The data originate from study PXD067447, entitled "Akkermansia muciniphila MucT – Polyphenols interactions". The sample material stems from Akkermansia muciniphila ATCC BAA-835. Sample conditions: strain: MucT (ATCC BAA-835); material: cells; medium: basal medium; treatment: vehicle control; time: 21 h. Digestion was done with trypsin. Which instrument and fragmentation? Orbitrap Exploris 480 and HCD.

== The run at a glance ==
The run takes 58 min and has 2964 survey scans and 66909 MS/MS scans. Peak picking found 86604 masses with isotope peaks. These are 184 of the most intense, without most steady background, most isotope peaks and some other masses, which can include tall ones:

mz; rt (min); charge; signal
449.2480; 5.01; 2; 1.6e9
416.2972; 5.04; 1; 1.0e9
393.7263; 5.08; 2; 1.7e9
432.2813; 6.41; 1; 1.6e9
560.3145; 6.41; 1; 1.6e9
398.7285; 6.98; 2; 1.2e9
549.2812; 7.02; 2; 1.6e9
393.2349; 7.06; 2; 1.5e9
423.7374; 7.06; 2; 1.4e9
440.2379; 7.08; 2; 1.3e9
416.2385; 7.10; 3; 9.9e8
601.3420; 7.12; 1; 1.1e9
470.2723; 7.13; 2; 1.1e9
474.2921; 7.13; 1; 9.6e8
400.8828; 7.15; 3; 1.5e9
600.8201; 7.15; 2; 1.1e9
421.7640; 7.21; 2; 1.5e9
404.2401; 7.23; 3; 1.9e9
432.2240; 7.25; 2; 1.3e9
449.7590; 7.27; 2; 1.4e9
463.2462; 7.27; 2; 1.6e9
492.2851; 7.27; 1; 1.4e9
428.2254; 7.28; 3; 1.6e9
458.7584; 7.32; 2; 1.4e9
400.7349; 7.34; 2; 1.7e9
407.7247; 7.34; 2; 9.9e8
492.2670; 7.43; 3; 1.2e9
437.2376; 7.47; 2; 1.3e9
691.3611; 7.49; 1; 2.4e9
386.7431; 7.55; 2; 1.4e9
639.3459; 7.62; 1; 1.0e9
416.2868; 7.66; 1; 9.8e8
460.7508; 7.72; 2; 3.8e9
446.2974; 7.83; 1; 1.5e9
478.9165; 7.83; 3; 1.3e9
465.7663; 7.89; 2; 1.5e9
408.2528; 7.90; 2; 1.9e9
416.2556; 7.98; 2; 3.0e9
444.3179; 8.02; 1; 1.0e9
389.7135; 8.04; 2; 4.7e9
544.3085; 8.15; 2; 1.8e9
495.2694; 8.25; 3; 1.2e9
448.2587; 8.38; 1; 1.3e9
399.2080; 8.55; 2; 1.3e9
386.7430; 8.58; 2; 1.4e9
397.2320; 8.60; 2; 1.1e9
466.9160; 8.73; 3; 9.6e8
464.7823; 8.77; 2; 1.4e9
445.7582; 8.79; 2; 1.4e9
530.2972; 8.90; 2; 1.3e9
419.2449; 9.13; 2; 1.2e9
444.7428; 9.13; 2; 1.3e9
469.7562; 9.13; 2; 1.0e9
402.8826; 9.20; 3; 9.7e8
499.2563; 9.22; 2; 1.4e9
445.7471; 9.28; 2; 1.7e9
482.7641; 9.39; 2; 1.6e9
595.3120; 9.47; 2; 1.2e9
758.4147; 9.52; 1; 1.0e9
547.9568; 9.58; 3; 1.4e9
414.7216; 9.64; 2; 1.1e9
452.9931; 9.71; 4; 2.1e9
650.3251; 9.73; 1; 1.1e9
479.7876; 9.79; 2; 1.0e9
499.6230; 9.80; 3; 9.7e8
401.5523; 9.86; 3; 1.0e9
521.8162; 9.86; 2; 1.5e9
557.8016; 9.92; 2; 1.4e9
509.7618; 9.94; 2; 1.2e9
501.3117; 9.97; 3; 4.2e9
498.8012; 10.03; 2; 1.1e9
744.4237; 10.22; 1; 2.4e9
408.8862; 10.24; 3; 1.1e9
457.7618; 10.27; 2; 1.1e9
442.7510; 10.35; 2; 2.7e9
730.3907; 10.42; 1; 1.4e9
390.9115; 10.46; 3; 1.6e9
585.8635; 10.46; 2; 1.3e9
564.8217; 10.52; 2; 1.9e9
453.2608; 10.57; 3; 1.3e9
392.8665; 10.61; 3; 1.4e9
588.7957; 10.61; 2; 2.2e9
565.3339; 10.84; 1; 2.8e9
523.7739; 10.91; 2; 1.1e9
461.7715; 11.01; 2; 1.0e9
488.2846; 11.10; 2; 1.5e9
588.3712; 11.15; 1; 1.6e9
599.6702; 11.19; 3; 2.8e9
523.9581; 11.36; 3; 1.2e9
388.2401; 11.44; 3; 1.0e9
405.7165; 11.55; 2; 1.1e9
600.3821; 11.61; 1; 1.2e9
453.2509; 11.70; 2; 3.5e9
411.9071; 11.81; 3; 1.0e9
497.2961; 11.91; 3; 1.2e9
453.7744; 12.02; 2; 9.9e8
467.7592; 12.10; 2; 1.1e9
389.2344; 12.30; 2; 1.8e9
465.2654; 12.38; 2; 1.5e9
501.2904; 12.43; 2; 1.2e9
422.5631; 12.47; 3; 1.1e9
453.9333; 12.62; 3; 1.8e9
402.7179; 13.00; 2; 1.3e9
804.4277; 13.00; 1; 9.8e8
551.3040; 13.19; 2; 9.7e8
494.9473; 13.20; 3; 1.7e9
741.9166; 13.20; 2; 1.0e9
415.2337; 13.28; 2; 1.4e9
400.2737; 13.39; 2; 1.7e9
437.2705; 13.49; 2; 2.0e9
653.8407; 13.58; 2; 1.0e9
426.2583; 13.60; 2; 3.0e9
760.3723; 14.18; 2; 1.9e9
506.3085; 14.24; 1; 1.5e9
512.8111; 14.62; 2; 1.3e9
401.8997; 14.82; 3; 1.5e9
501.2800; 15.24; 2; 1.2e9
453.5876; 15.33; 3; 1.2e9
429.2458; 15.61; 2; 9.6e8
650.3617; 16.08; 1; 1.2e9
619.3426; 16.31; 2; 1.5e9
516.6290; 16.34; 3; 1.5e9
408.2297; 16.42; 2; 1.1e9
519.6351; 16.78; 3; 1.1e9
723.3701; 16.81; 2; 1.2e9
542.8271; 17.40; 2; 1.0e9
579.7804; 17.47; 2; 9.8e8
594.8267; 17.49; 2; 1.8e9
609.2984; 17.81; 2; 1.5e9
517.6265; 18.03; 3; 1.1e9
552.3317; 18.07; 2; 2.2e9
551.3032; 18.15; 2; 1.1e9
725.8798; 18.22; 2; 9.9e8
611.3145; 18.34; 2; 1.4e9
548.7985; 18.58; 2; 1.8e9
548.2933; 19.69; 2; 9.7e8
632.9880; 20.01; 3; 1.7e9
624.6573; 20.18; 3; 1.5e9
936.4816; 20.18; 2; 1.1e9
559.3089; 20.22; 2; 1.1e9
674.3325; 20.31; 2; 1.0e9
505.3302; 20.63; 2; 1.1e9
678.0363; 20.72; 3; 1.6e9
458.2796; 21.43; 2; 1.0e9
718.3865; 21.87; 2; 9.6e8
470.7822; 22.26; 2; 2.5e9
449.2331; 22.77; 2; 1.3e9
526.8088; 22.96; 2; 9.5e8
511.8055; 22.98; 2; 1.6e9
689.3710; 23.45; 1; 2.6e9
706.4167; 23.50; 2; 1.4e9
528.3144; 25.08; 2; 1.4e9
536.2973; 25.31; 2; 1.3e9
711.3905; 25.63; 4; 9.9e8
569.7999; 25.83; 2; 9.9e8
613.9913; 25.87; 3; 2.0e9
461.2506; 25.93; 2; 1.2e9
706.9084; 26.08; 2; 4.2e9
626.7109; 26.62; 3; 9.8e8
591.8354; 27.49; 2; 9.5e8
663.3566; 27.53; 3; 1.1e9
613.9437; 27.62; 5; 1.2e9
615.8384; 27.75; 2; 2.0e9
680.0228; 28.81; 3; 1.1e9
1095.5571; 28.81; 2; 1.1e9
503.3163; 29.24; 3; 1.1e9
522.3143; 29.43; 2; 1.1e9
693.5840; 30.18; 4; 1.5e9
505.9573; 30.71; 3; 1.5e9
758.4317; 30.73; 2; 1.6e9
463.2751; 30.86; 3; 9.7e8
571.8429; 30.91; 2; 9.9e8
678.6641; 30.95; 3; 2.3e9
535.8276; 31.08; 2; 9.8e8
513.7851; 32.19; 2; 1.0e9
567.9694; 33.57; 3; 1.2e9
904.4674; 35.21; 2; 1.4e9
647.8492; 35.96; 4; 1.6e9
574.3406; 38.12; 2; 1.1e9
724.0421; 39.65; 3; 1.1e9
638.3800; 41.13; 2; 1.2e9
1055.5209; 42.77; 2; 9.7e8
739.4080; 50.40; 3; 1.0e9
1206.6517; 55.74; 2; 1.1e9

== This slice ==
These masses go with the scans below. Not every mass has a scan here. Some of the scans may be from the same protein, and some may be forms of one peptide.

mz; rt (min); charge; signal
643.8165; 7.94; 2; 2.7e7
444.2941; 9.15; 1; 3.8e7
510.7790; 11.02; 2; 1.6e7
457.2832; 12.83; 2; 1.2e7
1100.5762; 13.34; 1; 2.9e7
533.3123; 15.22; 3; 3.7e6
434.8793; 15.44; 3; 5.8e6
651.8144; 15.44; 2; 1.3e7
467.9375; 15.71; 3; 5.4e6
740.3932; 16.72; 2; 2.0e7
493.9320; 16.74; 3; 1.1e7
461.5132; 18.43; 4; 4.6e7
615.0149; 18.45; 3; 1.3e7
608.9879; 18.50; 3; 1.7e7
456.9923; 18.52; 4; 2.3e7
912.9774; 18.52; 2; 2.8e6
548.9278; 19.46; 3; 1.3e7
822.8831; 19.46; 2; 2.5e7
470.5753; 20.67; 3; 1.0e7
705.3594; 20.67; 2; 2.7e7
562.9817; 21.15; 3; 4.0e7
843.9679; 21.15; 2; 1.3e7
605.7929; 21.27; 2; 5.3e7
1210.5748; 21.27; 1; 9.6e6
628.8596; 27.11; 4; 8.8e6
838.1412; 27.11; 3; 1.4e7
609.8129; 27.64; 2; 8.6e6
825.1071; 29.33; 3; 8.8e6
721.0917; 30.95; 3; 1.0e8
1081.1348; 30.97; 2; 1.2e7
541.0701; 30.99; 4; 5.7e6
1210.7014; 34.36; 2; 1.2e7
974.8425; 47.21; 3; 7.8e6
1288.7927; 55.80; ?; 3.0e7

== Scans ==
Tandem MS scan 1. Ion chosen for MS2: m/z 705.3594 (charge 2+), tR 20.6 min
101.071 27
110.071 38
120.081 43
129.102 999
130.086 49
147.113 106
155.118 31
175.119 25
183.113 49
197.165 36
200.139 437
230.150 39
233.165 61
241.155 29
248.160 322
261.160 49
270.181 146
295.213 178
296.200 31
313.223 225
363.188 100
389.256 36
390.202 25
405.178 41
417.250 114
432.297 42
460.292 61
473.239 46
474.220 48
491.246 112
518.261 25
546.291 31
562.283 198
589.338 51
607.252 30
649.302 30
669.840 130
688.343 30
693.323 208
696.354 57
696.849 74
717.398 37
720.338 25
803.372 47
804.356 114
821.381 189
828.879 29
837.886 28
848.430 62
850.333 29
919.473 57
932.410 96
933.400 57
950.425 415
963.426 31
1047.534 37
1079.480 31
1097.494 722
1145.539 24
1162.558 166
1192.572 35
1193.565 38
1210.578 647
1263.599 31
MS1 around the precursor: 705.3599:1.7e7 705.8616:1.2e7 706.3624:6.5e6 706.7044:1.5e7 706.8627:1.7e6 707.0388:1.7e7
What each peak is: y1 +K (147.113), y2 +T (248.160), y3 +D (363.188), y4 +Q (491.246), y5 +A (562.283), y6 +M (693.323), y7 +Q (821.381), y8 +E (950.425), y9 +F (1097.494), y10 +L (1210.578), y11++ +K (669.840), b2 +AK (200.139), b3 +L (313.223), b4 +F (460.292), b5 +E (589.338), b6 +Q (717.398), b7 +M (848.430), b8 +A (919.473), b9 +Q (1047.534), b10 +D (1162.558), b11 +T (1263.599), y1-H2O (129.102), y1-NH3 (130.086), y2-H2O (230.150), y4-H2O (473.239), y4-NH3 (474.220), y7-H2O (803.372), y7-NH3 (804.356), y8-H2O (932.410), y8-NH3 (933.400), y9-H2O (1079.480), y10-H2O (1192.572), b2-NH3 (183.113), b3-H2O (295.213), b3-NH3 (296.200), b10-NH3 (1145.539), a4 (432.297), precursor-H2O++ (696.354), precursor-NH3++ (696.849), int LF-CO (233.165), int LF (261.160), int KLF (389.256), int LFE (390.202), int FEQ (405.178), int LFEQ (518.261), Q immonium (101.071), F immonium (120.081), y10-H2O 13C (1193.565)
Hits:
#1 AKLFEQMAQDTK, almost certain, 99%
Source protein: UDP-N-acetylmuramoyl-L-alanyl-D-glutamate--2,6-diaminopimelate ligase (murE, B2UPL3)

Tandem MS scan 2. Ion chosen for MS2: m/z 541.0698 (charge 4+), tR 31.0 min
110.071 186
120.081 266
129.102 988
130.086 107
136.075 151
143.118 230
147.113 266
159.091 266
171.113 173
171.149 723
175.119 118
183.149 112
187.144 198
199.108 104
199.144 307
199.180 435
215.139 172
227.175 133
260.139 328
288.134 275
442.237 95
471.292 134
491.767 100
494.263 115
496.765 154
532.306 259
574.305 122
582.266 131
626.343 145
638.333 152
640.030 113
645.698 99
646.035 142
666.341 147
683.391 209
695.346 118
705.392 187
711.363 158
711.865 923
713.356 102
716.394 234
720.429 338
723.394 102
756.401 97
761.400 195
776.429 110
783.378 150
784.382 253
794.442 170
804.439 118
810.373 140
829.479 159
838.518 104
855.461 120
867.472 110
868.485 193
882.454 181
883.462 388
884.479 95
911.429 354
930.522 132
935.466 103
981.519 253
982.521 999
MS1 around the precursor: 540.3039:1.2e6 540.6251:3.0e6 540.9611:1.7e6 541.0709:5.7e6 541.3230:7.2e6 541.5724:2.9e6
What each peak is: y1 +K (147.113), y4 +PQV (471.292), y7 +TGS (716.394), y8 +L (829.479), y9 +T (930.522), y12++ +PSH (626.343), y15++ +KDL (804.439), y18+++ +TLL (645.698), y19+++ +L (683.391), b2 +LL (227.175), y1-H2O (129.102), y1-NH3 (130.086), a2 (199.180), H immonium (110.071), y18+++ 13C (646.035)
Hits:
#1 LLTLLKDLPSHTLTGSPQVK, highly likely, 90%
Source protein: UDP-N-acetylmuramoyl-L-alanyl-D-glutamate--2,6-diaminopimelate ligase (murE, B2UPL3)

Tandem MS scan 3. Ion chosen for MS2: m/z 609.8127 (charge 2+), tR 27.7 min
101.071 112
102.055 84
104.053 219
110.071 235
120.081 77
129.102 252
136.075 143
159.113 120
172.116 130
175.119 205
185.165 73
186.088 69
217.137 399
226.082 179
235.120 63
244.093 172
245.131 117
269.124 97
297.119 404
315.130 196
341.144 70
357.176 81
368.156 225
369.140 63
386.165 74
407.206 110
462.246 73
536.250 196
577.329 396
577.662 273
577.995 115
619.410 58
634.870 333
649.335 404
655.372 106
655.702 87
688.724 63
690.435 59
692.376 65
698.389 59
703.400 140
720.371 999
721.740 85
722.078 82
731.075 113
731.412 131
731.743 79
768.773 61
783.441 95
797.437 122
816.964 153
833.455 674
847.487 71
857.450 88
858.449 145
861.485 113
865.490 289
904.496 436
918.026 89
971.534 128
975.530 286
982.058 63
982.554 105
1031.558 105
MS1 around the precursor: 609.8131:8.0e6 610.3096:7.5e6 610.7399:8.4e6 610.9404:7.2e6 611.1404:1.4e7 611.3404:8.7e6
What each peak is: y1 +R (175.119), y3 +TM (407.206), y4 +E (536.250), y5 +L (649.335), y6 +A (720.371), y7 +L (833.455), y8 +A (904.496), y9 +A (975.530), b2 +EN (244.093), b3 +A (315.130), b4 +A (386.165), b2-H2O (226.082), b3-H2O (297.119), b4-H2O (368.156), b4-NH3 (369.140), a1 (102.055), int NA (186.088), M immonium (104.053)
Hits:
#1 ENAALALETMR, almost certain, 99%
Source protein: Dihydrofolate synthase/folylpolyglutamate synthase (Amuc_0918, B2UQL5)

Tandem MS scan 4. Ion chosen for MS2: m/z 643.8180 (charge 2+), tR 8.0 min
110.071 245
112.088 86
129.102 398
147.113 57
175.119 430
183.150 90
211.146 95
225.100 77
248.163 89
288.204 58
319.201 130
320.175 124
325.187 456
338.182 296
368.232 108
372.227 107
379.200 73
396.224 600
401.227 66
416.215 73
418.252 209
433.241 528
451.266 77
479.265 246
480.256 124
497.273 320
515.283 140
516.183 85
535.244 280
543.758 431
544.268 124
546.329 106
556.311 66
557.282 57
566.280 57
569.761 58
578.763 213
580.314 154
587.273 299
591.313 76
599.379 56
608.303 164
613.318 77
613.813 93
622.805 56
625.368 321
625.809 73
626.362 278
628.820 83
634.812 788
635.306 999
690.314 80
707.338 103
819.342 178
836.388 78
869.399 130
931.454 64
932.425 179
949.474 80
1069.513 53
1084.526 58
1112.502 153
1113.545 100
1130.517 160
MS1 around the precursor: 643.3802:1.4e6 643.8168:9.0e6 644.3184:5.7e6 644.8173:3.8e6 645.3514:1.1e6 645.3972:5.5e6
What each peak is: y1 +R (175.119), y3 +SR (418.252), y8++ (543.758), y9++ +S (587.273), b3 +ISH (338.182), b4 +L (451.266), b5 +E (580.314), b9 (1112.502), y3-NH3 (401.227), y6-NH3 (819.342), y7-H2O (931.454), y7-NH3 (932.425), y8-NH3++ (535.244), y9-NH3++ (578.763), b3-H2O (320.175), a9 (1084.526), precursor-H2O++ (634.812), precursor-NH3++ (635.306), int SH (225.100), H immonium (110.071), R-NH3 immonium (112.088)
Hits:
#1 ISHLEC(pam)DSRR, more likely than not, 75%
Source protein: UDP-N-acetylmuramoyl-L-alanyl-D-glutamate--2,6-diaminopimelate ligase (murE, B2UPL3), if the peptide is right

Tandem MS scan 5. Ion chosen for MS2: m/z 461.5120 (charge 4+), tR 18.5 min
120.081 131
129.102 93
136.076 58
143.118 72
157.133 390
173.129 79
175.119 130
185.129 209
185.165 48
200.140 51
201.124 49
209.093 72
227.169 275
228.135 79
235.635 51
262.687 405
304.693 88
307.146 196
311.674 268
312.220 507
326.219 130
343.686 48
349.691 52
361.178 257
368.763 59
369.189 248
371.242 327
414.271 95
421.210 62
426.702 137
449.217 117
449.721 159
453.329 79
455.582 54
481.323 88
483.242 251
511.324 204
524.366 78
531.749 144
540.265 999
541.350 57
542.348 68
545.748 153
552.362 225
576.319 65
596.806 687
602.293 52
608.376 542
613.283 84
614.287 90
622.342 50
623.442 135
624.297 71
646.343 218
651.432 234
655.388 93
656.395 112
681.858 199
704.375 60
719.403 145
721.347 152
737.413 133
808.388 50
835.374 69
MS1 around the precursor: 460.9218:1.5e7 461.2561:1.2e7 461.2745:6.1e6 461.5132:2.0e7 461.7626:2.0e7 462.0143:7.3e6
What each peak is: y1 +R (175.119), y5 (622.342), y5++ (311.674), y6++ +D (369.189), y7++ +D (426.702), y8++ +I (483.242), y9++ +N (540.265), y10++ +I (596.806), y11++ +V (646.343), y12++ +A (681.858), b4 (481.323), b5 +A (552.362), b6 +V (651.432), b6++ (326.219), y7-NH3 (835.374), y9-NH3++ (531.749), b13-H2O++ (719.403), a4 (453.329), a5 (524.366), int IN-CO (200.140), int IN (228.135), Y immonium (136.076)
Hits:
#1 RKPVAVINIDDAYGRR, almost certain, 99%
Source protein: UDP-N-acetylmuramoyl-L-alanyl-D-glutamate--2,6-diaminopimelate ligase (murE, B2UPL3)
Another precursor seems to contribute: GRFHDLNGIPVR (3+, m/z 460.92): y3 (371.242), y5 (541.350), b5 (613.283), y6 (655.388)

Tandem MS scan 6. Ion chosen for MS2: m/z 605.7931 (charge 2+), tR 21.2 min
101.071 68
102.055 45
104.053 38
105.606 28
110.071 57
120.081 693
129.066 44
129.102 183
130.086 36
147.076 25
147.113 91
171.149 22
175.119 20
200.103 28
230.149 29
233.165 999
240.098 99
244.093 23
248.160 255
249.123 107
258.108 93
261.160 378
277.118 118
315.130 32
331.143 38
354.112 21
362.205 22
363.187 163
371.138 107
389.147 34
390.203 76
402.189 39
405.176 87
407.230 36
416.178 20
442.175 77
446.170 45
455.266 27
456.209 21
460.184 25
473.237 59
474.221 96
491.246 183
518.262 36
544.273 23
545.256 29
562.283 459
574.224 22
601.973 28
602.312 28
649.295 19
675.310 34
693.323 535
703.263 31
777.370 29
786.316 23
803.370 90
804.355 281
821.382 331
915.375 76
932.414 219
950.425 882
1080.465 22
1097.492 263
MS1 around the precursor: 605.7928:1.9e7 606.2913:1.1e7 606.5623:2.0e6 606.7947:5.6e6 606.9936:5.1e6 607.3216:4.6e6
Compared with scan 1, this peptide measures about 199.13 Da lighter. Shared peaks include that scan's y2, y3, y4, y5, y6, y7, y8 and y9. Shifted by that mass: scan 1's b4 to 261.160 (b2 here), b5 to 390.203 (b3 here), b6 to 518.262 (b4 here), b7 to 649.295 (b5 here).
What each peak is: y1 +K (147.113), y2 +T (248.160), y3 +D (363.187), y4 +Q (491.246), y5 +A (562.283), y6 +M (693.323), y7 +Q (821.382), y8 +E (950.425), y9 +F (1097.492), b2 +LF (261.160), b3 +E (390.203), b4 +Q (518.262), b5 +M (649.295), y1-H2O (129.102), y1-NH3 (130.086), y2-H2O (230.149), y4-H2O (473.237), y4-NH3 (474.221), y5-H2O (544.273), y5-NH3 (545.256), y6-H2O (675.310), y7-H2O (803.370), y7-NH3 (804.355), y7-H2O++ (402.189), y8-H2O (932.414), y9-NH3 (1080.465), a2 (233.165), a3 (362.205), int AQ (200.103), int EQ-H2O (240.098), int QD (244.093), int FE-CO (249.123), int EQ (258.108), int FE (277.118), int AQD (315.130), int QMA (331.143), int EQM-H2O (371.138), int EQM (389.147), int FEQ (405.176), int AQDT (416.178), int MAQD (446.170), int EQMA (460.184), Q immonium (101.071), E immonium (102.055), M immonium (104.053), F immonium (120.081)
Hits:
#1 LFEQMAQDTK, almost certain, 99%
Source protein: UDP-N-acetylmuramoyl-L-alanyl-D-glutamate--2,6-diaminopimelate ligase (murE, B2UPL3)

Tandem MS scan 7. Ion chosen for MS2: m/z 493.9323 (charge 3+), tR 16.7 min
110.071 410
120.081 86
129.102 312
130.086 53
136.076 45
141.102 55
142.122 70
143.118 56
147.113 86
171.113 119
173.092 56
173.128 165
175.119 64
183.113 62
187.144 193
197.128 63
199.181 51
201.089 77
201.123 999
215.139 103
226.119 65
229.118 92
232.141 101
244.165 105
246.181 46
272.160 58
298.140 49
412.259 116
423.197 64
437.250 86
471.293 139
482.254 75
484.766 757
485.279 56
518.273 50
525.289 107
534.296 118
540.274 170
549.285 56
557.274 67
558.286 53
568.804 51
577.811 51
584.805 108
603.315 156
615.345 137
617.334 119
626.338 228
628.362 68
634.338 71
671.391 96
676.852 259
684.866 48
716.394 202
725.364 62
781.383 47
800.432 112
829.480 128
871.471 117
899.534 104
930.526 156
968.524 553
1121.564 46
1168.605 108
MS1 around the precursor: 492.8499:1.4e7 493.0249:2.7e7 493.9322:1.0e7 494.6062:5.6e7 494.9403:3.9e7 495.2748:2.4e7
Compared with scan 2, the neutral mass is about 681.48 Da lighter. Recurring here: scan 2's y1, y4, y7, y8, y9 and y12++.
What each peak is: y1 +K (147.113), y2 +V (246.181), y4 +PQ (471.293), y6 +GS (615.345), y7 +T (716.394), y8 +L (829.480), y9 +T (930.526), y10++ +H (534.296), y11++ +S (577.811), y12++ +P (626.338), b2 +DL (229.118), y1-H2O (129.102), y1-NH3 (130.086), y10-H2O++ (525.289), y11-H2O++ (568.804), y12-H2O++ (617.334), a2 (201.123), int LTG (272.160), int PSHT (423.197), H immonium (110.071)
Hits:
#1 DLPSHTLTGSPQVK, almost certain, 99%
Source protein: UDP-N-acetylmuramoyl-L-alanyl-D-glutamate--2,6-diaminopimelate ligase (murE, B2UPL3)

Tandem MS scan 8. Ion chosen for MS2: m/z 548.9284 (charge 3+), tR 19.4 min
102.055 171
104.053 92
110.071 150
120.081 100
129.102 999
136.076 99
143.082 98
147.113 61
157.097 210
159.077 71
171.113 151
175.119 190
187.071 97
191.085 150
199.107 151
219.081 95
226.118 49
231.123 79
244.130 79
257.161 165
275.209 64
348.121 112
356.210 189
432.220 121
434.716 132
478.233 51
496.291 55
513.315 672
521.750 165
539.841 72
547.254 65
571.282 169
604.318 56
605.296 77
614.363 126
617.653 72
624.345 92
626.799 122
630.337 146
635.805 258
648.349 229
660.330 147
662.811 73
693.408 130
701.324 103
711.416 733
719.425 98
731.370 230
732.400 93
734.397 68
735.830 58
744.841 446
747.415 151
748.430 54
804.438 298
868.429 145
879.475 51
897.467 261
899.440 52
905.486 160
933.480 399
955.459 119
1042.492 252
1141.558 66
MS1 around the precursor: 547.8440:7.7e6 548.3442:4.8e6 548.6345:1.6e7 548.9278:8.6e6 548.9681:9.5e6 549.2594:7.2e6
What each peak is: y1 +R (175.119), y3 +QE (432.220), y5 +LD (660.330), y6 +A (731.370), y7 +H (868.429), y7++ (434.716), y8 +S (955.459), y8++ (478.233), y9 +S (1042.492), y9++ (521.750), y10 +V (1141.558), y10++ (571.282), y11++ +E (635.805), y12++ +M (701.324), y13++ +S (744.841), b2 +GV (157.097), b3 +S (244.130), b14++ (735.830), y11-H2O++ (626.799), b3-H2O (226.118), a2 (129.102), int SM-CO (191.085), int SM (219.081), int SME (348.121), E immonium (102.055), M immonium (104.053), H immonium (110.071)
Hits:
#1 GVSMEVSSHALDQER, almost certain, 99%
Source protein: UDP-N-acetylmuramoyl-L-alanyl-D-glutamate--2,6-diaminopimelate ligase (murE, B2UPL3)

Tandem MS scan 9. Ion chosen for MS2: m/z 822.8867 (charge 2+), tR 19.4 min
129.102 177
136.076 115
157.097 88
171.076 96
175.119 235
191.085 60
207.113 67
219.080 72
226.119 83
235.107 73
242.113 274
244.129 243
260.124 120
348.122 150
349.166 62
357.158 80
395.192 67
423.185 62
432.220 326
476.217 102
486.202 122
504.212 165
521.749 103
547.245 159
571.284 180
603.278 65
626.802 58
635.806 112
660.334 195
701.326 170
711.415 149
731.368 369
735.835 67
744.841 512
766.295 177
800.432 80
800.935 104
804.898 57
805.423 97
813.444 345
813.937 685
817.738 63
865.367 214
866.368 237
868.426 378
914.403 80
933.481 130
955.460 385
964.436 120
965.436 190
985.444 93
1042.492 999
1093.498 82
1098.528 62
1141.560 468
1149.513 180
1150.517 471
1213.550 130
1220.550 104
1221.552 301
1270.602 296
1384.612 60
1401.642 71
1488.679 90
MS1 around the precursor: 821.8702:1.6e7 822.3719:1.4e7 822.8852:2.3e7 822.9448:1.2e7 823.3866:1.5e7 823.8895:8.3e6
The same neutral mass as scan 8, at another charge and at about the same time. Shared peaks include that scan's y8, y9, y9++, y10, y10++, y11++, y12++ and y13++.
What each peak is: y1 +R (175.119), y3 +QE (432.220), y4 +D (547.245), y5 +L (660.334), y6 +A (731.368), y7 +H (868.426), y8 +S (955.460), y9 +S (1042.492), y9++ (521.749), y10 +V (1141.560), y10++ (571.284), y11 +E (1270.602), y11++ (635.806), y12 +M (1401.642), y12++ (701.326), y13 +S (1488.679), y13++ (744.841), b2 +GV (157.097), b3 +S (244.129), b5 +ME (504.212), b6 +V (603.278), b9 +SSH (914.403), b10 +A (985.444), b11 +L (1098.528), b12 +D (1213.550), b14++ +QE (735.835), y11-H2O++ (626.802), y12-NH3 (1384.612), b3-H2O (226.119), b4-H2O (357.158), b5-H2O (486.202), a2 (129.102), a5 (476.217), int SM-CO (191.085), int SM (219.080), int SME (348.122)
Hits:
#1 GVSMEVSSHALDQER, almost certain, 99%
Source protein: UDP-N-acetylmuramoyl-L-alanyl-D-glutamate--2,6-diaminopimelate ligase (murE, B2UPL3)

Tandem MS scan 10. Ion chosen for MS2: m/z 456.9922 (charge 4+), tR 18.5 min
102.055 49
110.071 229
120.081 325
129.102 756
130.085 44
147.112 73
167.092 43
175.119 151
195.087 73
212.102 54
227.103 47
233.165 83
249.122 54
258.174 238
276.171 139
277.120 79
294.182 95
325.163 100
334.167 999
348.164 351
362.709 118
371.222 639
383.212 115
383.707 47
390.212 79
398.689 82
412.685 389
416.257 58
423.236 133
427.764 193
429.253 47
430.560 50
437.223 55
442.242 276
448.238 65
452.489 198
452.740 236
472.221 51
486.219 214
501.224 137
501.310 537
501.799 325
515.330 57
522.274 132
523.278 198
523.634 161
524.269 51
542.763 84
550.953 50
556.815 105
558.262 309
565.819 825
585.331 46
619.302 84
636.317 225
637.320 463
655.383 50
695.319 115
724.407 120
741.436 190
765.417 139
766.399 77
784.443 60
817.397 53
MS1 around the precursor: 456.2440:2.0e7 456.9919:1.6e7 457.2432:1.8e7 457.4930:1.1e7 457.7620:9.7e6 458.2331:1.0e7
What each peak is: y1 +R (175.119), y4++ +AIR (258.174), y6 +PE (741.436), y6++ (371.222), y7++ +I (427.764), y9++ +EF (565.819), y10+++ +H (423.236), y11+++ +G (442.242), b6 (558.262), b7 +H (695.319), b7++ (348.164), b8++ +E (412.685), b9++ +F (486.219), b10++ +I (542.763), b15+++ (550.953), y6-NH3 (724.407), y6-NH3++ (362.709), y9-H2O++ (556.815), precursor-H2O++++ (452.489), precursor-NH3++++ (452.740), int GH-CO (167.092), int GH (195.087), int PE (227.103), int EF-CO (249.122), int EF (277.120), E immonium (102.055), H immonium (110.071), F immonium (120.081)
Hits:
#1 GTRADGHEFIPEAIRR, almost certain, 99%
Source protein: UDP-N-acetylmuramoyl-L-alanyl-D-glutamate--2,6-diaminopimelate ligase (murE, B2UPL3)

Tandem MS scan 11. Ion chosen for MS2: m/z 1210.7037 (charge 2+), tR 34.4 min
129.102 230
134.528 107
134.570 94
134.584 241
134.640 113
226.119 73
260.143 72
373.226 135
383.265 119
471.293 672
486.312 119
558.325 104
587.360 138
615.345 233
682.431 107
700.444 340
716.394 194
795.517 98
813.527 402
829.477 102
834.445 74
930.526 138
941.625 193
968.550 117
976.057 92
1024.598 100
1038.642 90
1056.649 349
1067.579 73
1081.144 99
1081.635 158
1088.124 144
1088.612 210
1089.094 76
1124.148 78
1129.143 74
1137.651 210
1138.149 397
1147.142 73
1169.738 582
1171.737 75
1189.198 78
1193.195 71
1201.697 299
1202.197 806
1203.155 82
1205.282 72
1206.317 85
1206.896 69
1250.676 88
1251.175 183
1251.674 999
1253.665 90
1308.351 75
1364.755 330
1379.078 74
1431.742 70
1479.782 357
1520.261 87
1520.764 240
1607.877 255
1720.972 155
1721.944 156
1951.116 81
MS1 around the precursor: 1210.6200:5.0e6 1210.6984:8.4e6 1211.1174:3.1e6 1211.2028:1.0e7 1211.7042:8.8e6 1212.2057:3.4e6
Against scan 2, the neutral mass is about 259.14 Da heavier. The peaks in common include that scan's y4, y7, y8 and y9. Moved by the same mass: that scan's b2 to 486.312 (b4 here).
What each peak is: y4 (471.293), y5 +S (558.325), y6 +G (615.345), y7 +T (716.394), y8 +L (829.477), y9 +T (930.526), y10 +H (1067.579), y12 +PS (1251.674), y13 +L (1364.755), y14 +D (1479.782), y15 +K (1607.877), y16 +L (1720.972), y19++ +LTL (1024.598), y20++ +L (1081.144), b2 +MK (260.143), b3 +L (373.226), b4 +L (486.312), b5 +T (587.360), b6 +L (700.444), b7 +L (813.527), b8 +K (941.625), b9 +D (1056.649), b10 +L (1169.738), b20++ (1088.124), b21++ +V (1137.651), y1-H2O (129.102), b6-H2O (682.431), b7-H2O (795.517), b9-H2O (1038.642), b21-NH3++ (1129.143), precursor-H2O++ (1201.697), precursor-NH3++ (1202.197), int PQ (226.119), b21++ 13C (1138.149)
Hits:
#1 MKLLTLLKDLPSHTLTGSPQVK, almost certain, 99%
Source protein: UDP-N-acetylmuramoyl-L-alanyl-D-glutamate--2,6-diaminopimelate ligase (murE, B2UPL3)

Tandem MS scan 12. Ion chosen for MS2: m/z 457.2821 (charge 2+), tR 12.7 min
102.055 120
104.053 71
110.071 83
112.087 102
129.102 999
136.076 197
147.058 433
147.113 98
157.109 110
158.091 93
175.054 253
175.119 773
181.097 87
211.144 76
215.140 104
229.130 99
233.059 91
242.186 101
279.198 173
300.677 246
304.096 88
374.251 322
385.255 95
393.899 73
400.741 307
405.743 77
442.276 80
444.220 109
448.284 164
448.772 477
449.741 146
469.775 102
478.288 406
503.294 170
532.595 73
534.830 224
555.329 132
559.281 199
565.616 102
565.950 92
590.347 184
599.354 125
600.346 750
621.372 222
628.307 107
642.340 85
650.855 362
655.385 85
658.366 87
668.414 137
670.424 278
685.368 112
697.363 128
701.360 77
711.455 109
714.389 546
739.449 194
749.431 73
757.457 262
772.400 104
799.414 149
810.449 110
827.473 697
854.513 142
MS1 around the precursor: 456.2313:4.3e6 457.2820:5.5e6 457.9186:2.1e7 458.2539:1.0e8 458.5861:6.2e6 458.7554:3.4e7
What each peak is: y1 +R (175.119), y6 (670.424), y7 +S (757.457), b5 (555.329), b6 +I (668.414), b7 +A (739.449), y1-H2O (157.109), y1-NH3 (158.091), y2-NH3 (229.130), y4-H2O (442.276), a7 (711.455), precursor-H2O++ (448.284), precursor-NH3++ (448.772), R-NH3 immonium (112.087)
Hits:
#1 RSPLTIAR, almost certain, 99%
Source protein: Dihydrofolate synthase/folylpolyglutamate synthase (Amuc_0918, B2UQL5)
Another precursor seems to contribute: ACEIKLNPEAKR (3+, m/z 457.92): b2 (175.054), b3 (304.096), y3 (374.251), y4 (503.294), y5 (600.346), b6 (658.366), y6 (714.389), b7 (772.400), y7 (827.473)

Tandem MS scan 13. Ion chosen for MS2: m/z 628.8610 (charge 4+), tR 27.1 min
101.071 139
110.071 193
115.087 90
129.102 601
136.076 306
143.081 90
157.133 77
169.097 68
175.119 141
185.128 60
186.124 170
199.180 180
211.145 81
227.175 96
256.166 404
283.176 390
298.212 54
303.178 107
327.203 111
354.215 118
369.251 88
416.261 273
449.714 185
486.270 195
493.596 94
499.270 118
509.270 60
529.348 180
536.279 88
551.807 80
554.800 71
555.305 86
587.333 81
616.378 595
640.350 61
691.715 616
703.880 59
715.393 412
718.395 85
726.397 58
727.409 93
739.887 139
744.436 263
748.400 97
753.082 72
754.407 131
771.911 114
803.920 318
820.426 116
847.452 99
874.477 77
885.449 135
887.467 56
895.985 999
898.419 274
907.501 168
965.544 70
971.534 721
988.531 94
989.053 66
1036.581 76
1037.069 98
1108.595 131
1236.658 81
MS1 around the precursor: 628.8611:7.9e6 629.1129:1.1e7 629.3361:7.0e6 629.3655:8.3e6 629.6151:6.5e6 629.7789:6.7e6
What each peak is: y1 +R (175.119), y6 (718.395), y8 +GV (874.477), y9 +P (971.534), y9++ (486.270), y10 +H (1108.595), y10++ (554.800), y11 +Q (1236.658), y13++ +AV (703.880), y14++ +T (754.407), y16++ +SV (847.452), y17++ +P (895.985), y18+++ +K (640.350), y19++ +G (988.531), y20++ +P (1037.069), y20+++ (691.715), y21+++ +A (715.393), y22+++ +I (753.082), b2 +AA (143.081), b3 +I (256.166), b4 +I (369.251), y17-NH3++ (887.467), a2 (115.087), int AI-CO (157.133), int AP (169.097), int AI (185.128), int GK (186.124), int II-CO (199.180), int II (227.175), int PGK (283.176), int AII (298.212), int APGK (354.215), Q immonium (101.071), H immonium (110.071), y10++ 13C (555.305)
Hits:
#1 AAIIAPGKPSVTAVQHPGVMAVIER, almost certain, 99%
Source protein: Dihydrofolate synthase/folylpolyglutamate synthase (Amuc_0918, B2UQL5)
Another precursor seems to contribute: KLLDYVKREDM(ox)AQYQSLIQR (4+, m/z 629.08): y2 (303.178), y3 (416.261), y4 (529.348), y5 (616.378), y6 (744.436), y7 (907.501)

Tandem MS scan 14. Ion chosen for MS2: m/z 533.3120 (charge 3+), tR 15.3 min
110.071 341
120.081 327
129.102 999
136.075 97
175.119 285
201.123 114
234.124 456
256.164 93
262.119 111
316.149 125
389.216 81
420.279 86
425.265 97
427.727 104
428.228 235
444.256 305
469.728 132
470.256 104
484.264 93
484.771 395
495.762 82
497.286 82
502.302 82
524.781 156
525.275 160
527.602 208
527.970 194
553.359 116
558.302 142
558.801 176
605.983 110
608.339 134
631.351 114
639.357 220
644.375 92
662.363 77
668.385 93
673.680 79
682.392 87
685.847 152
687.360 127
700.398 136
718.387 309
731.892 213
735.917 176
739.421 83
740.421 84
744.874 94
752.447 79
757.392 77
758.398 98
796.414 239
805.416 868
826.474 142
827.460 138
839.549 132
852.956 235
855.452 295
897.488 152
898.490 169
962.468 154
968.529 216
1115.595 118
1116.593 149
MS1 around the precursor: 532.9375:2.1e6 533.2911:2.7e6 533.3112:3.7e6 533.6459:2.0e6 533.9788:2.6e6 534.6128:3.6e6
What each peak is: y1 +R (175.119), y3 +HI (425.265), y4 +K (553.359), y5 +D (668.385), y6 +A (739.421), y8 +AS (897.488), y9 +A (968.529), y9++ (484.771), y10 +F (1115.595), y10++ (558.302), int AAL (256.164), H immonium (110.071), F immonium (120.081), y10++ 13C (558.801), y8 13C (898.490), y10 13C (1116.593)
Hits:
#1 KAALVFAASADKHIR, almost certain, 99%
Source protein: Dihydrofolate synthase/folylpolyglutamate synthase (Amuc_0918, B2UQL5)
Another precursor seems to contribute: SDLIHINQK (2+, m/z 534.30): b3 (316.149), y3 (389.216), y4 (502.302), y5 (639.357), y6 (752.447)

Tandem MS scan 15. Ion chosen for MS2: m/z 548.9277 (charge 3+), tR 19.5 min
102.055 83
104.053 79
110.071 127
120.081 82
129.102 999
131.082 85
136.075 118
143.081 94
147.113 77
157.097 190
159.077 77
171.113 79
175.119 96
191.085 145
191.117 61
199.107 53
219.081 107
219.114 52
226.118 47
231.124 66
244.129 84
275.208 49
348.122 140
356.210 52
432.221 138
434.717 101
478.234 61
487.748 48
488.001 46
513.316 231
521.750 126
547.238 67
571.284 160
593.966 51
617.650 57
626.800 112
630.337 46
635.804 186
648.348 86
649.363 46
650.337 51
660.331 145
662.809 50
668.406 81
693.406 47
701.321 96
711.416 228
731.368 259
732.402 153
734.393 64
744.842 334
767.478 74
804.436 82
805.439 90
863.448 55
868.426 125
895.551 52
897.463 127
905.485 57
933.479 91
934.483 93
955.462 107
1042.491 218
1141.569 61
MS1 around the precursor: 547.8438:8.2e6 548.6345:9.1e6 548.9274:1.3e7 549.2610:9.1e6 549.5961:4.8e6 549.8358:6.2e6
The same precursor as scan 8 and at about the same time. Shared peaks include scan 8's y8++, y9, y9++, y10, y10++, y11++, y12++ and y13++.
What each peak is: y1 +R (175.119), y3 +QE (432.221), y5 +LD (660.331), y6 +A (731.368), y7 +H (868.426), y7++ (434.717), y8 +S (955.462), y8++ (478.234), y9 +S (1042.491), y9++ (521.750), y10 +V (1141.569), y10++ (571.284), y11++ +E (635.804), y12++ +M (701.321), y13++ +S (744.842), b2 +GV (157.097), b3 +S (244.129), y11-H2O++ (626.800), b3-H2O (226.118), a2 (129.102), int SM-CO (191.085), int SM (219.081), int SME (348.122), E immonium (102.055), M immonium (104.053), H immonium (110.071)
Hits:
#1 GVSMEVSSHALDQER, almost certain, 99%
Source protein: UDP-N-acetylmuramoyl-L-alanyl-D-glutamate--2,6-diaminopimelate ligase (murE, B2UPL3)

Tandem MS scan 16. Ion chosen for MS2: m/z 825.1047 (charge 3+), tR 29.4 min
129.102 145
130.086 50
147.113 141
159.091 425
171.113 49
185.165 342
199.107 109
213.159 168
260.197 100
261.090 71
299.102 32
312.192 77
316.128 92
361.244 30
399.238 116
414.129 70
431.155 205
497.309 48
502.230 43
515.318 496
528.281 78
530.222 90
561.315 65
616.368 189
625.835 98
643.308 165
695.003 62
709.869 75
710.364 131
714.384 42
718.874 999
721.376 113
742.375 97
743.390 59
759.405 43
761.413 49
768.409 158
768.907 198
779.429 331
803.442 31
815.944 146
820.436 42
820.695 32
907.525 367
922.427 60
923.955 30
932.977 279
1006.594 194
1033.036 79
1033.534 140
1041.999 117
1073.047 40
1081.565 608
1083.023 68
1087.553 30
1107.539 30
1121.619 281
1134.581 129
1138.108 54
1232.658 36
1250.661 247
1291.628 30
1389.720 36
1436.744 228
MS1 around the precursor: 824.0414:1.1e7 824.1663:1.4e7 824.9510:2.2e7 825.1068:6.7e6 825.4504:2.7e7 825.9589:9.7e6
What each peak is: y17++ (932.977), y19++ +SL (1033.036), y20++ +P (1081.565), y20+++ (721.376), y21++ +I (1138.108), b2 +TP (199.107), b3 +I (312.192), y13-NH3++ (743.390), y20-NH3++ (1073.047), a2 (171.113)
Hits:
#1 TPIPSLPGAHQRENAALALETMR, about even, 60%
Source protein: Dihydrofolate synthase/folylpolyglutamate synthase (Amuc_0918, B2UQL5), if the peptide is right
Another precursor seems to contribute: LVWEDVKYTPGTLK (2+, m/z 824.95): y1 (147.113), b2 (213.159), y2 (260.197), y3 (361.244), b3 (399.238), y5 (515.318), b4 (528.281), y6 (616.368), b5 (643.308), b6 (742.375), y7 (779.429), y8 (907.525), y9 (1006.594), b8 (1033.534), y10 (1121.619), b9 (1134.581), y11 (1250.661), y12 (1436.744)

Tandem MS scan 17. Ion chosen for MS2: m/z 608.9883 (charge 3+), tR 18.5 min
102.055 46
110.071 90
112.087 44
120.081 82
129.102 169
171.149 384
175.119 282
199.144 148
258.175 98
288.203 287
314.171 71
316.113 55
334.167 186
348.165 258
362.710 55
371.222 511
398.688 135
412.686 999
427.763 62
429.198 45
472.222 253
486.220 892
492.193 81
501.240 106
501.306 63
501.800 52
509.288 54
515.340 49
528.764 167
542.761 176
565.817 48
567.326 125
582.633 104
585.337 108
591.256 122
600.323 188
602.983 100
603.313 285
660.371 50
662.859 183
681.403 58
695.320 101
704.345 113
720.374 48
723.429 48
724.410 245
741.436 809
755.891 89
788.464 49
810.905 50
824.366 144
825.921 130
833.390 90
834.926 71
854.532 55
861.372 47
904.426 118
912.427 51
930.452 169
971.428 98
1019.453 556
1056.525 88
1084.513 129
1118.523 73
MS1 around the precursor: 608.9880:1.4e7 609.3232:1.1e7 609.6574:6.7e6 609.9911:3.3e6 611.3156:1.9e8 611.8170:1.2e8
Same neutral mass as scan 10, in a different charge state and at about the same time. Shared peaks include scan 10's b9++, b10++, y1, y4++, y6, y6++, y7++ and y9++.
What each peak is: y1 +R (175.119), y4 +AIR (515.340), y4++ (258.175), y6 +PE (741.436), y6++ (371.222), y7++ +I (427.763), y9++ +EF (565.817), y11++ +GH (662.859), y12++ +D (720.374), y13++ +A (755.891), b5 (501.240), b7 +GH (695.320), b7++ (348.165), b8 +E (824.366), b8++ (412.686), b9 +F (971.428), b9++ (486.220), b10 +I (1084.513), b10++ (542.761), b15++ (825.921), y6-H2O (723.429), y6-NH3 (724.410), y6-NH3++ (362.710), a10 (1056.525), precursor-H2O+++ (602.983), precursor-NH3+++ (603.313), int PEAIR (567.326), E immonium (102.055), H immonium (110.071), R-NH3 immonium (112.087), F immonium (120.081)
Hits:
#1 GTRADGHEFIPEAIRR, almost certain, 99%
Source protein: UDP-N-acetylmuramoyl-L-alanyl-D-glutamate--2,6-diaminopimelate ligase (murE, B2UPL3)
Another precursor seems to contribute: VVDAEIVDDDK (2+, m/z 609.30): b2 (199.144), b3 (314.171), y4 (492.193), y6 (704.345), y7 (833.390), y8 (904.426), y9 (1019.453), y10 (1118.523)

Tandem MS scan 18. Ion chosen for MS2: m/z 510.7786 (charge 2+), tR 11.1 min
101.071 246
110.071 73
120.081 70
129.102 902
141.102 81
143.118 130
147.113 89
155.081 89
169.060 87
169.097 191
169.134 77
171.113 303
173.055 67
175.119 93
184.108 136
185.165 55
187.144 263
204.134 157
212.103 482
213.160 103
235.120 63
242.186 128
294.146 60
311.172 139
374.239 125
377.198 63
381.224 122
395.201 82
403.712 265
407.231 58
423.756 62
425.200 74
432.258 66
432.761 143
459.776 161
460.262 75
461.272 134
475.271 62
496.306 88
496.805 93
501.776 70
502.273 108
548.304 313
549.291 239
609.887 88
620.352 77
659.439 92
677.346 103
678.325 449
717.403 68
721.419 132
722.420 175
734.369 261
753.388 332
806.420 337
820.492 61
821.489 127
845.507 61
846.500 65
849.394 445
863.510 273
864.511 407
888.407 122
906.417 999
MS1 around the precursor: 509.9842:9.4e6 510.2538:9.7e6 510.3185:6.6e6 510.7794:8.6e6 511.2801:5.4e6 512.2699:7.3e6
What each peak is: y1 +R (175.119), y5 (678.325), y6 +K (806.420), y6++ (403.712), y7++ +L (460.262), y6-NH3++ (395.201), a2 (187.144), precursor-H2O++ (501.776), precursor-NH3++ (502.273)
Hits:
#1 TLKELC(pam)SR, about even, 60%
#2 TLKEIC(pam)SR, less likely, 15%
Source protein: UDP-N-acetylmuramoyl-L-alanyl-D-glutamate--2,6-diaminopimelate ligase (murE, B2UPL3), if the peptide is right

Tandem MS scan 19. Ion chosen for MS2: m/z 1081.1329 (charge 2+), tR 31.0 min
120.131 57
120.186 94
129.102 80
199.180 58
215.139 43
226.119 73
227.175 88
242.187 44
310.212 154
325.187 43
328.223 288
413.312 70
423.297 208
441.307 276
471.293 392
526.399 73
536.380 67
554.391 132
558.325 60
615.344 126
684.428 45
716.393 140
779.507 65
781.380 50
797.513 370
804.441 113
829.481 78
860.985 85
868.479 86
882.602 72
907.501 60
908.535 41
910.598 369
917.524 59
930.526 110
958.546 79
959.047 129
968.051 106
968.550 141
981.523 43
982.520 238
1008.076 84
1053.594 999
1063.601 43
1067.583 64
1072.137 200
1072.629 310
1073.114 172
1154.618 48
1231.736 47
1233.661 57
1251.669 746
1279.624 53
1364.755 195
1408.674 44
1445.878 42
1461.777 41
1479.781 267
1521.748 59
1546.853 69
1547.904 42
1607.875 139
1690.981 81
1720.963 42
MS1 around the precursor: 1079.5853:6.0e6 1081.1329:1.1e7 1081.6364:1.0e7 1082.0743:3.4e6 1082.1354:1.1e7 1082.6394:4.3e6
Same neutral mass as scan 2, in a different charge state and at about the same time. Recurring here: that scan's b2, y4, y7, y8, y9 and y15++.
What each peak is: y4 (471.293), y5 +S (558.325), y6 +G (615.344), y7 +T (716.393), y8 +L (829.481), y9 +T (930.526), y10 +H (1067.583), y11 +S (1154.618), y12 +P (1251.669), y13 +L (1364.755), y14 +D (1479.781), y15 +K (1607.875), y15++ (804.441), y16 +L (1720.963), y16++ (860.985), y17++ +L (917.524), y18++ +T (968.051), b2 +LL (227.175), b3 +T (328.223), b4 +L (441.307), b5 +L (554.391), b7 +KD (797.513), b8 +L (910.598), b11 +PSH (1231.736), b13 +TL (1445.878), b16 +TGS (1690.981), b18++ +PQ (958.546), b19++ +V (1008.076), y1-H2O (129.102), y12-H2O (1233.661), y14-H2O (1461.777), y18-H2O++ (959.047), b3-H2O (310.212), b4-H2O (423.297), b5-H2O (536.380), b7-H2O (779.507), a2 (199.180), a4 (413.312), a5 (526.399), a8 (882.602), precursor-H2O++ (1072.137), precursor-NH3++ (1072.629), int LT (215.139), int PQ (226.119), int LK (242.187), int PQV (325.187), y18++ 13C (968.550)
Hits:
#1 LLTLLKDLPSHTLTGSPQVK, almost certain, 99%
Source protein: UDP-N-acetylmuramoyl-L-alanyl-D-glutamate--2,6-diaminopimelate ligase (murE, B2UPL3)

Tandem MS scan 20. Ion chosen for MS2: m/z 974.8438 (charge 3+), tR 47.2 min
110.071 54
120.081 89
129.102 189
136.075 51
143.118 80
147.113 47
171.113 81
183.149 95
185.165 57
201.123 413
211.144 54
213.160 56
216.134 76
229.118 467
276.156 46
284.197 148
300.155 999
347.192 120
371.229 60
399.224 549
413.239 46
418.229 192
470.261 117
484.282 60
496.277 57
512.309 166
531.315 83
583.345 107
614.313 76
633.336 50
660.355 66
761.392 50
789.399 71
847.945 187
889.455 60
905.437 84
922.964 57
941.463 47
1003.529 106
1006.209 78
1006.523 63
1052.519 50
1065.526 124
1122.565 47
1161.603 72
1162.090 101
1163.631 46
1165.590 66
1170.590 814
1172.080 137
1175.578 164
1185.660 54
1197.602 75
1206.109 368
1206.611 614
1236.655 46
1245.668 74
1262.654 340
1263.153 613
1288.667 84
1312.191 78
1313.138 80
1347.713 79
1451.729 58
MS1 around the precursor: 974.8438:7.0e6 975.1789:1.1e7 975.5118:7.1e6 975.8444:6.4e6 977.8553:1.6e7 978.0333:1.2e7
What each peak is: y1 +K (147.113), y2 +E (276.156), y3 +A (347.192), y4 +A (418.229), y5 +I (531.315), y6 +E (660.355), y7 +E (789.399), y9 +TL (1003.529), y11 +GD (1175.578), y12 +L (1288.667), y13 +Y (1451.729), y16++ +HQQ (922.964), y19++ +GLD (1065.526), y21++ +PI (1170.590), y22++ +A (1206.109), y23++ +L (1262.654), y24++ +V (1312.191), y25++ +A (1347.713), b2 +DI (229.118), b3 +A (300.155), b4 +V (399.224), b5 +L (512.309), b6 +A (583.345), y1-H2O (129.102), y22-NH3++ (1197.602), a2 (201.123), a4 (371.229), int AV-CO (143.118), int AV (171.113), int PI-CO (183.149), int VL-CO (185.165), int PI (211.144), int VL (213.160), int IAV (284.197), int PIGLD (496.277), int PIGLDH (633.336), H immonium (110.071), Y immonium (136.075), y22++ 13C (1206.611), y23++ 13C (1263.153)
Hits:
#1 DIAVLAPIGLDHQQYLGDTLEEIAAEK, almost certain, 99%
Source protein: Dihydrofolate synthase/folylpolyglutamate synthase (Amuc_0918, B2UQL5)

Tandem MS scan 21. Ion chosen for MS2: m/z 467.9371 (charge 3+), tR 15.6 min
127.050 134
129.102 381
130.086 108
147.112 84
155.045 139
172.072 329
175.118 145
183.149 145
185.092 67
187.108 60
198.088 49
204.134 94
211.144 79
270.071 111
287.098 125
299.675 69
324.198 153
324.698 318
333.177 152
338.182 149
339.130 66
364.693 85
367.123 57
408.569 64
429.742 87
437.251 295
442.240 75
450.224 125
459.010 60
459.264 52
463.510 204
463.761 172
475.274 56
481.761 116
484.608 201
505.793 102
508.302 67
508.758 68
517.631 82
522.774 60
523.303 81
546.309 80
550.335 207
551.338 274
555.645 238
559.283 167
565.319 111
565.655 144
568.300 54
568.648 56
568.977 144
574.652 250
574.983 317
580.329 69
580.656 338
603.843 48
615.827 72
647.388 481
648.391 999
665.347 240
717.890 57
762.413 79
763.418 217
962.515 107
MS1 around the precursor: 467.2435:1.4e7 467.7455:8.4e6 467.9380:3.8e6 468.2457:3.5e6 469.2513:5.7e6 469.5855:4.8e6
What each peak is: y1 +R (175.118), y5 (568.300), y6 +P (665.347), y6++ (333.177), y9 +PSL (962.515), y9++ (481.761)
Hits:
#1 KTPIPSLPGAHQR, highly likely, 90%
Source protein: Dihydrofolate synthase/folylpolyglutamate synthase (Amuc_0918, B2UQL5)
Another precursor seems to contribute: GNDPIVYR (2+, m/z 467.24): b2 (172.072), b3 (287.098), y2 (338.182), y3 (437.251), y4 (550.335), y5 (647.388), y6 (762.413)

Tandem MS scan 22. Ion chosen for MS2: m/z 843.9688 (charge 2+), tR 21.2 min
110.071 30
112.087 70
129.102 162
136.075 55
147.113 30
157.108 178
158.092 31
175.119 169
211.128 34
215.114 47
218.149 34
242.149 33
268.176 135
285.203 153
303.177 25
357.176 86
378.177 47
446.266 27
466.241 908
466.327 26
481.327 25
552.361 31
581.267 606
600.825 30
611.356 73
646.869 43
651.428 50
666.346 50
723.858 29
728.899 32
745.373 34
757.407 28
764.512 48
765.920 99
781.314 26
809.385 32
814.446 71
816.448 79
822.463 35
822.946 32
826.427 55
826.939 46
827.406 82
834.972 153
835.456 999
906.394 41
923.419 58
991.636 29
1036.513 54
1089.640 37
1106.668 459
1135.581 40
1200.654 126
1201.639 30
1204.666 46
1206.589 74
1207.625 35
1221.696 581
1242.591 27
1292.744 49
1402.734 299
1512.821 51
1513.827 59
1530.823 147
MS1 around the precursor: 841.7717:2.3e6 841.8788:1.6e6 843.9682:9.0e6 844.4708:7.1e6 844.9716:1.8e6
Compared with scan 5, the neutral mass is about 156.10 Da lighter. The peaks in common include scan 5's b4, b5, b6 and y1. Shifted by that mass: that scan's y5 to 466.241 (y4 here).
What each peak is: y1 +R (175.119), y4 +AYG (466.241), y5 +D (581.267), y7 +ID (809.385), y8 +N (923.419), y9 +I (1036.513), y10 +V (1135.581), y11 +A (1206.589), y13 +PV (1402.734), y14 +K (1530.823), y14++ (765.920), b2 +RK (285.203), b4 +PV (481.327), b5 +A (552.361), b6 +V (651.428), b7 +I (764.512), b9 +NI (991.636), b10 +D (1106.668), b11 +D (1221.696), b11++ (611.356), b12 +A (1292.744), b12++ (646.869), b14 +YG (1512.821), y1-H2O (157.108), y1-NH3 (158.092), y2-NH3 (215.114), y3-NH3 (378.177), y8-NH3 (906.394), y14-NH3 (1513.827), y14-NH3++ (757.407), b2-NH3 (268.176), b10-NH3 (1089.640), b11-NH3 (1204.666), precursor-H2O++ (834.972), precursor-NH3++ (835.456), R-NH3 immonium (112.087), Y immonium (136.075)
Hits:
#1 RKPVAVINIDDAYGR, almost certain, 99%
Source protein: UDP-N-acetylmuramoyl-L-alanyl-D-glutamate--2,6-diaminopimelate ligase (murE, B2UPL3)

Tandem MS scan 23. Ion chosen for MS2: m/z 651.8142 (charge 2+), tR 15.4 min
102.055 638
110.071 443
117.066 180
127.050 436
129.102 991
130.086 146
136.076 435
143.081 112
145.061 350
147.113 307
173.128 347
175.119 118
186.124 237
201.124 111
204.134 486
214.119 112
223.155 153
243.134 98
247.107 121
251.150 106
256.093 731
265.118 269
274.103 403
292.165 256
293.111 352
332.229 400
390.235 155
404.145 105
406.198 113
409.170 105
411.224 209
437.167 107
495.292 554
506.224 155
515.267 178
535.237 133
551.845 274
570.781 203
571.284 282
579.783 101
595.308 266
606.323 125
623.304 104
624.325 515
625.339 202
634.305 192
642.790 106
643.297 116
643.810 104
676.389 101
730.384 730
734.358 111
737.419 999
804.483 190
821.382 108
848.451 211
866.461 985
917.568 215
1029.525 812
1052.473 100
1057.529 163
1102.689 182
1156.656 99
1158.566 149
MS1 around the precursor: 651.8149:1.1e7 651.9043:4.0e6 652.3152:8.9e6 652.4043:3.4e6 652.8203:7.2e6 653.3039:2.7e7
What each peak is: y1 +K (147.113), y2 +G (204.134), y3 +K (332.229), y4 +Y (495.292), y6 +LE (737.419), y7 +E (866.461), y8 +Y (1029.525), y8++ (515.267), y9 +E (1158.566), y9++ (579.783), y10++ +S (623.304), b2 +GS (145.061), b3 +E (274.103), b4 +Y (437.167), y1-H2O (129.102), y1-NH3 (130.086), y2-H2O (186.124), y5-H2O (606.323), y7-H2O (848.451), y9-H2O++ (570.781), b2-H2O (127.050), b3-H2O (256.093), a2 (117.066), a4 (409.170), precursor-NH3++ (643.297), int EL (243.134), int EY-CO (265.118), int YK (292.165), int EY (293.111), int YEL (406.198), int EYEL (535.237), E immonium (102.055), Y immonium (136.076), y9-H2O++ 13C (571.284)
Hits:
#1 GSEYELEYKGK, almost certain, 99%
Source protein: UDP-N-acetylmuramoyl-L-alanyl-D-glutamate--2,6-diaminopimelate ligase (murE, B2UPL3)
Another precursor seems to contribute: SIGKLKVTSLEK (2+, m/z 651.90): b2 (201.124), y6 (676.389), y7 (804.483), y8 (917.568), y10 (1102.689)

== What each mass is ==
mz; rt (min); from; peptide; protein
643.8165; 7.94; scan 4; ISHLEC(pam)DSRR (uncertain); murE, if the peptide is right
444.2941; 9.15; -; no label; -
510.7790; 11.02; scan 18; TLKELC(pam)SR (uncertain); murE, if the peptide is right
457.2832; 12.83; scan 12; RSPLTIAR; Dihydrofolate synthase/folylpolyglutamate synthase (B2UQL5)
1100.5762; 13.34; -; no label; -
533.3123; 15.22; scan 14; KAALVFAASADKHIR; Dihydrofolate synthase/folylpolyglutamate synthase (B2UQL5)
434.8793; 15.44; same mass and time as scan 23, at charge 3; GSEYELEYKGK; murE
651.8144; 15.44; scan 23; GSEYELEYKGK; murE
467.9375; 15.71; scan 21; KTPIPSLPGAHQR; Dihydrofolate synthase/folylpolyglutamate synthase (B2UQL5)
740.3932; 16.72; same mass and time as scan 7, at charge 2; DLPSHTLTGSPQVK; murE
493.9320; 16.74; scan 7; DLPSHTLTGSPQVK; murE
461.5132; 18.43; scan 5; RKPVAVINIDDAYGRR; murE
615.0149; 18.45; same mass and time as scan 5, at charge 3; RKPVAVINIDDAYGRR; murE
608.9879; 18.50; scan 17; GTRADGHEFIPEAIRR; murE
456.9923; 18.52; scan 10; GTRADGHEFIPEAIRR; murE
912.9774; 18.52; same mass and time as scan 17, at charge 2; GTRADGHEFIPEAIRR; murE
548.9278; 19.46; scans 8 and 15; GVSMEVSSHALDQER; murE
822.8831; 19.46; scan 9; GVSMEVSSHALDQER; murE
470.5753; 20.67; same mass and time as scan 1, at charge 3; AKLFEQMAQDTK; murE
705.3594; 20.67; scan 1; AKLFEQMAQDTK; murE
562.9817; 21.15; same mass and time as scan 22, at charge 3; RKPVAVINIDDAYGR; murE
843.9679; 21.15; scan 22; RKPVAVINIDDAYGR; murE
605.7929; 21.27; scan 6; LFEQMAQDTK; murE
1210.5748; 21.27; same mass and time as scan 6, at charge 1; LFEQMAQDTK; murE
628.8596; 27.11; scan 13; AAIIAPGKPSVTAVQHPGVMAVIER; Dihydrofolate synthase/folylpolyglutamate synthase (B2UQL5)
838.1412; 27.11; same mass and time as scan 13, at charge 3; AAIIAPGKPSVTAVQHPGVMAVIER; Dihydrofolate synthase/folylpolyglutamate synthase (B2UQL5)
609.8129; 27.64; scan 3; ENAALALETMR; Dihydrofolate synthase/folylpolyglutamate synthase (B2UQL5)
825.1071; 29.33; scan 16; TPIPSLPGAHQRENAALALETMR (uncertain); Dihydrofolate synthase/folylpolyglutamate synthase (B2UQL5), if the peptide is right
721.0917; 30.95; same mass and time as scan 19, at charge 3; LLTLLKDLPSHTLTGSPQVK; murE
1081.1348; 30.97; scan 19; LLTLLKDLPSHTLTGSPQVK; murE
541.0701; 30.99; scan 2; LLTLLKDLPSHTLTGSPQVK; murE
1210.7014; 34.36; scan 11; MKLLTLLKDLPSHTLTGSPQVK; murE
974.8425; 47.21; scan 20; DIAVLAPIGLDHQQYLGDTLEEIAAEK; Dihydrofolate synthase/folylpolyglutamate synthase (B2UQL5)
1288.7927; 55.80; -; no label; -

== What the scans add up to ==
- Scans 1, 2, 5, 6, 7, 8, 9, 10, 11, 15, 17, 19, 22 and 23: 10 peptides of UDP-N-acetylmuramoyl-L-alanyl-D-glutamate--2,6-diaminopimelate ligase (murE, B2UPL3). These scans cover residues 1-22, 44-59, 176-190, 223-234, 237-252 and 285-295 of its 501 residues. Scans 4 and 18 may belong here too.
- Scans 3, 12, 13, 14, 20 and 21: 6 peptides of Dihydrofolate synthase/folylpolyglutamate synthase (Amuc_0918, B2UQL5). These scans cover residues 154-205, 211-218, 222-245 and 303-317 of its 404 residues. Scan 16 may belong here too.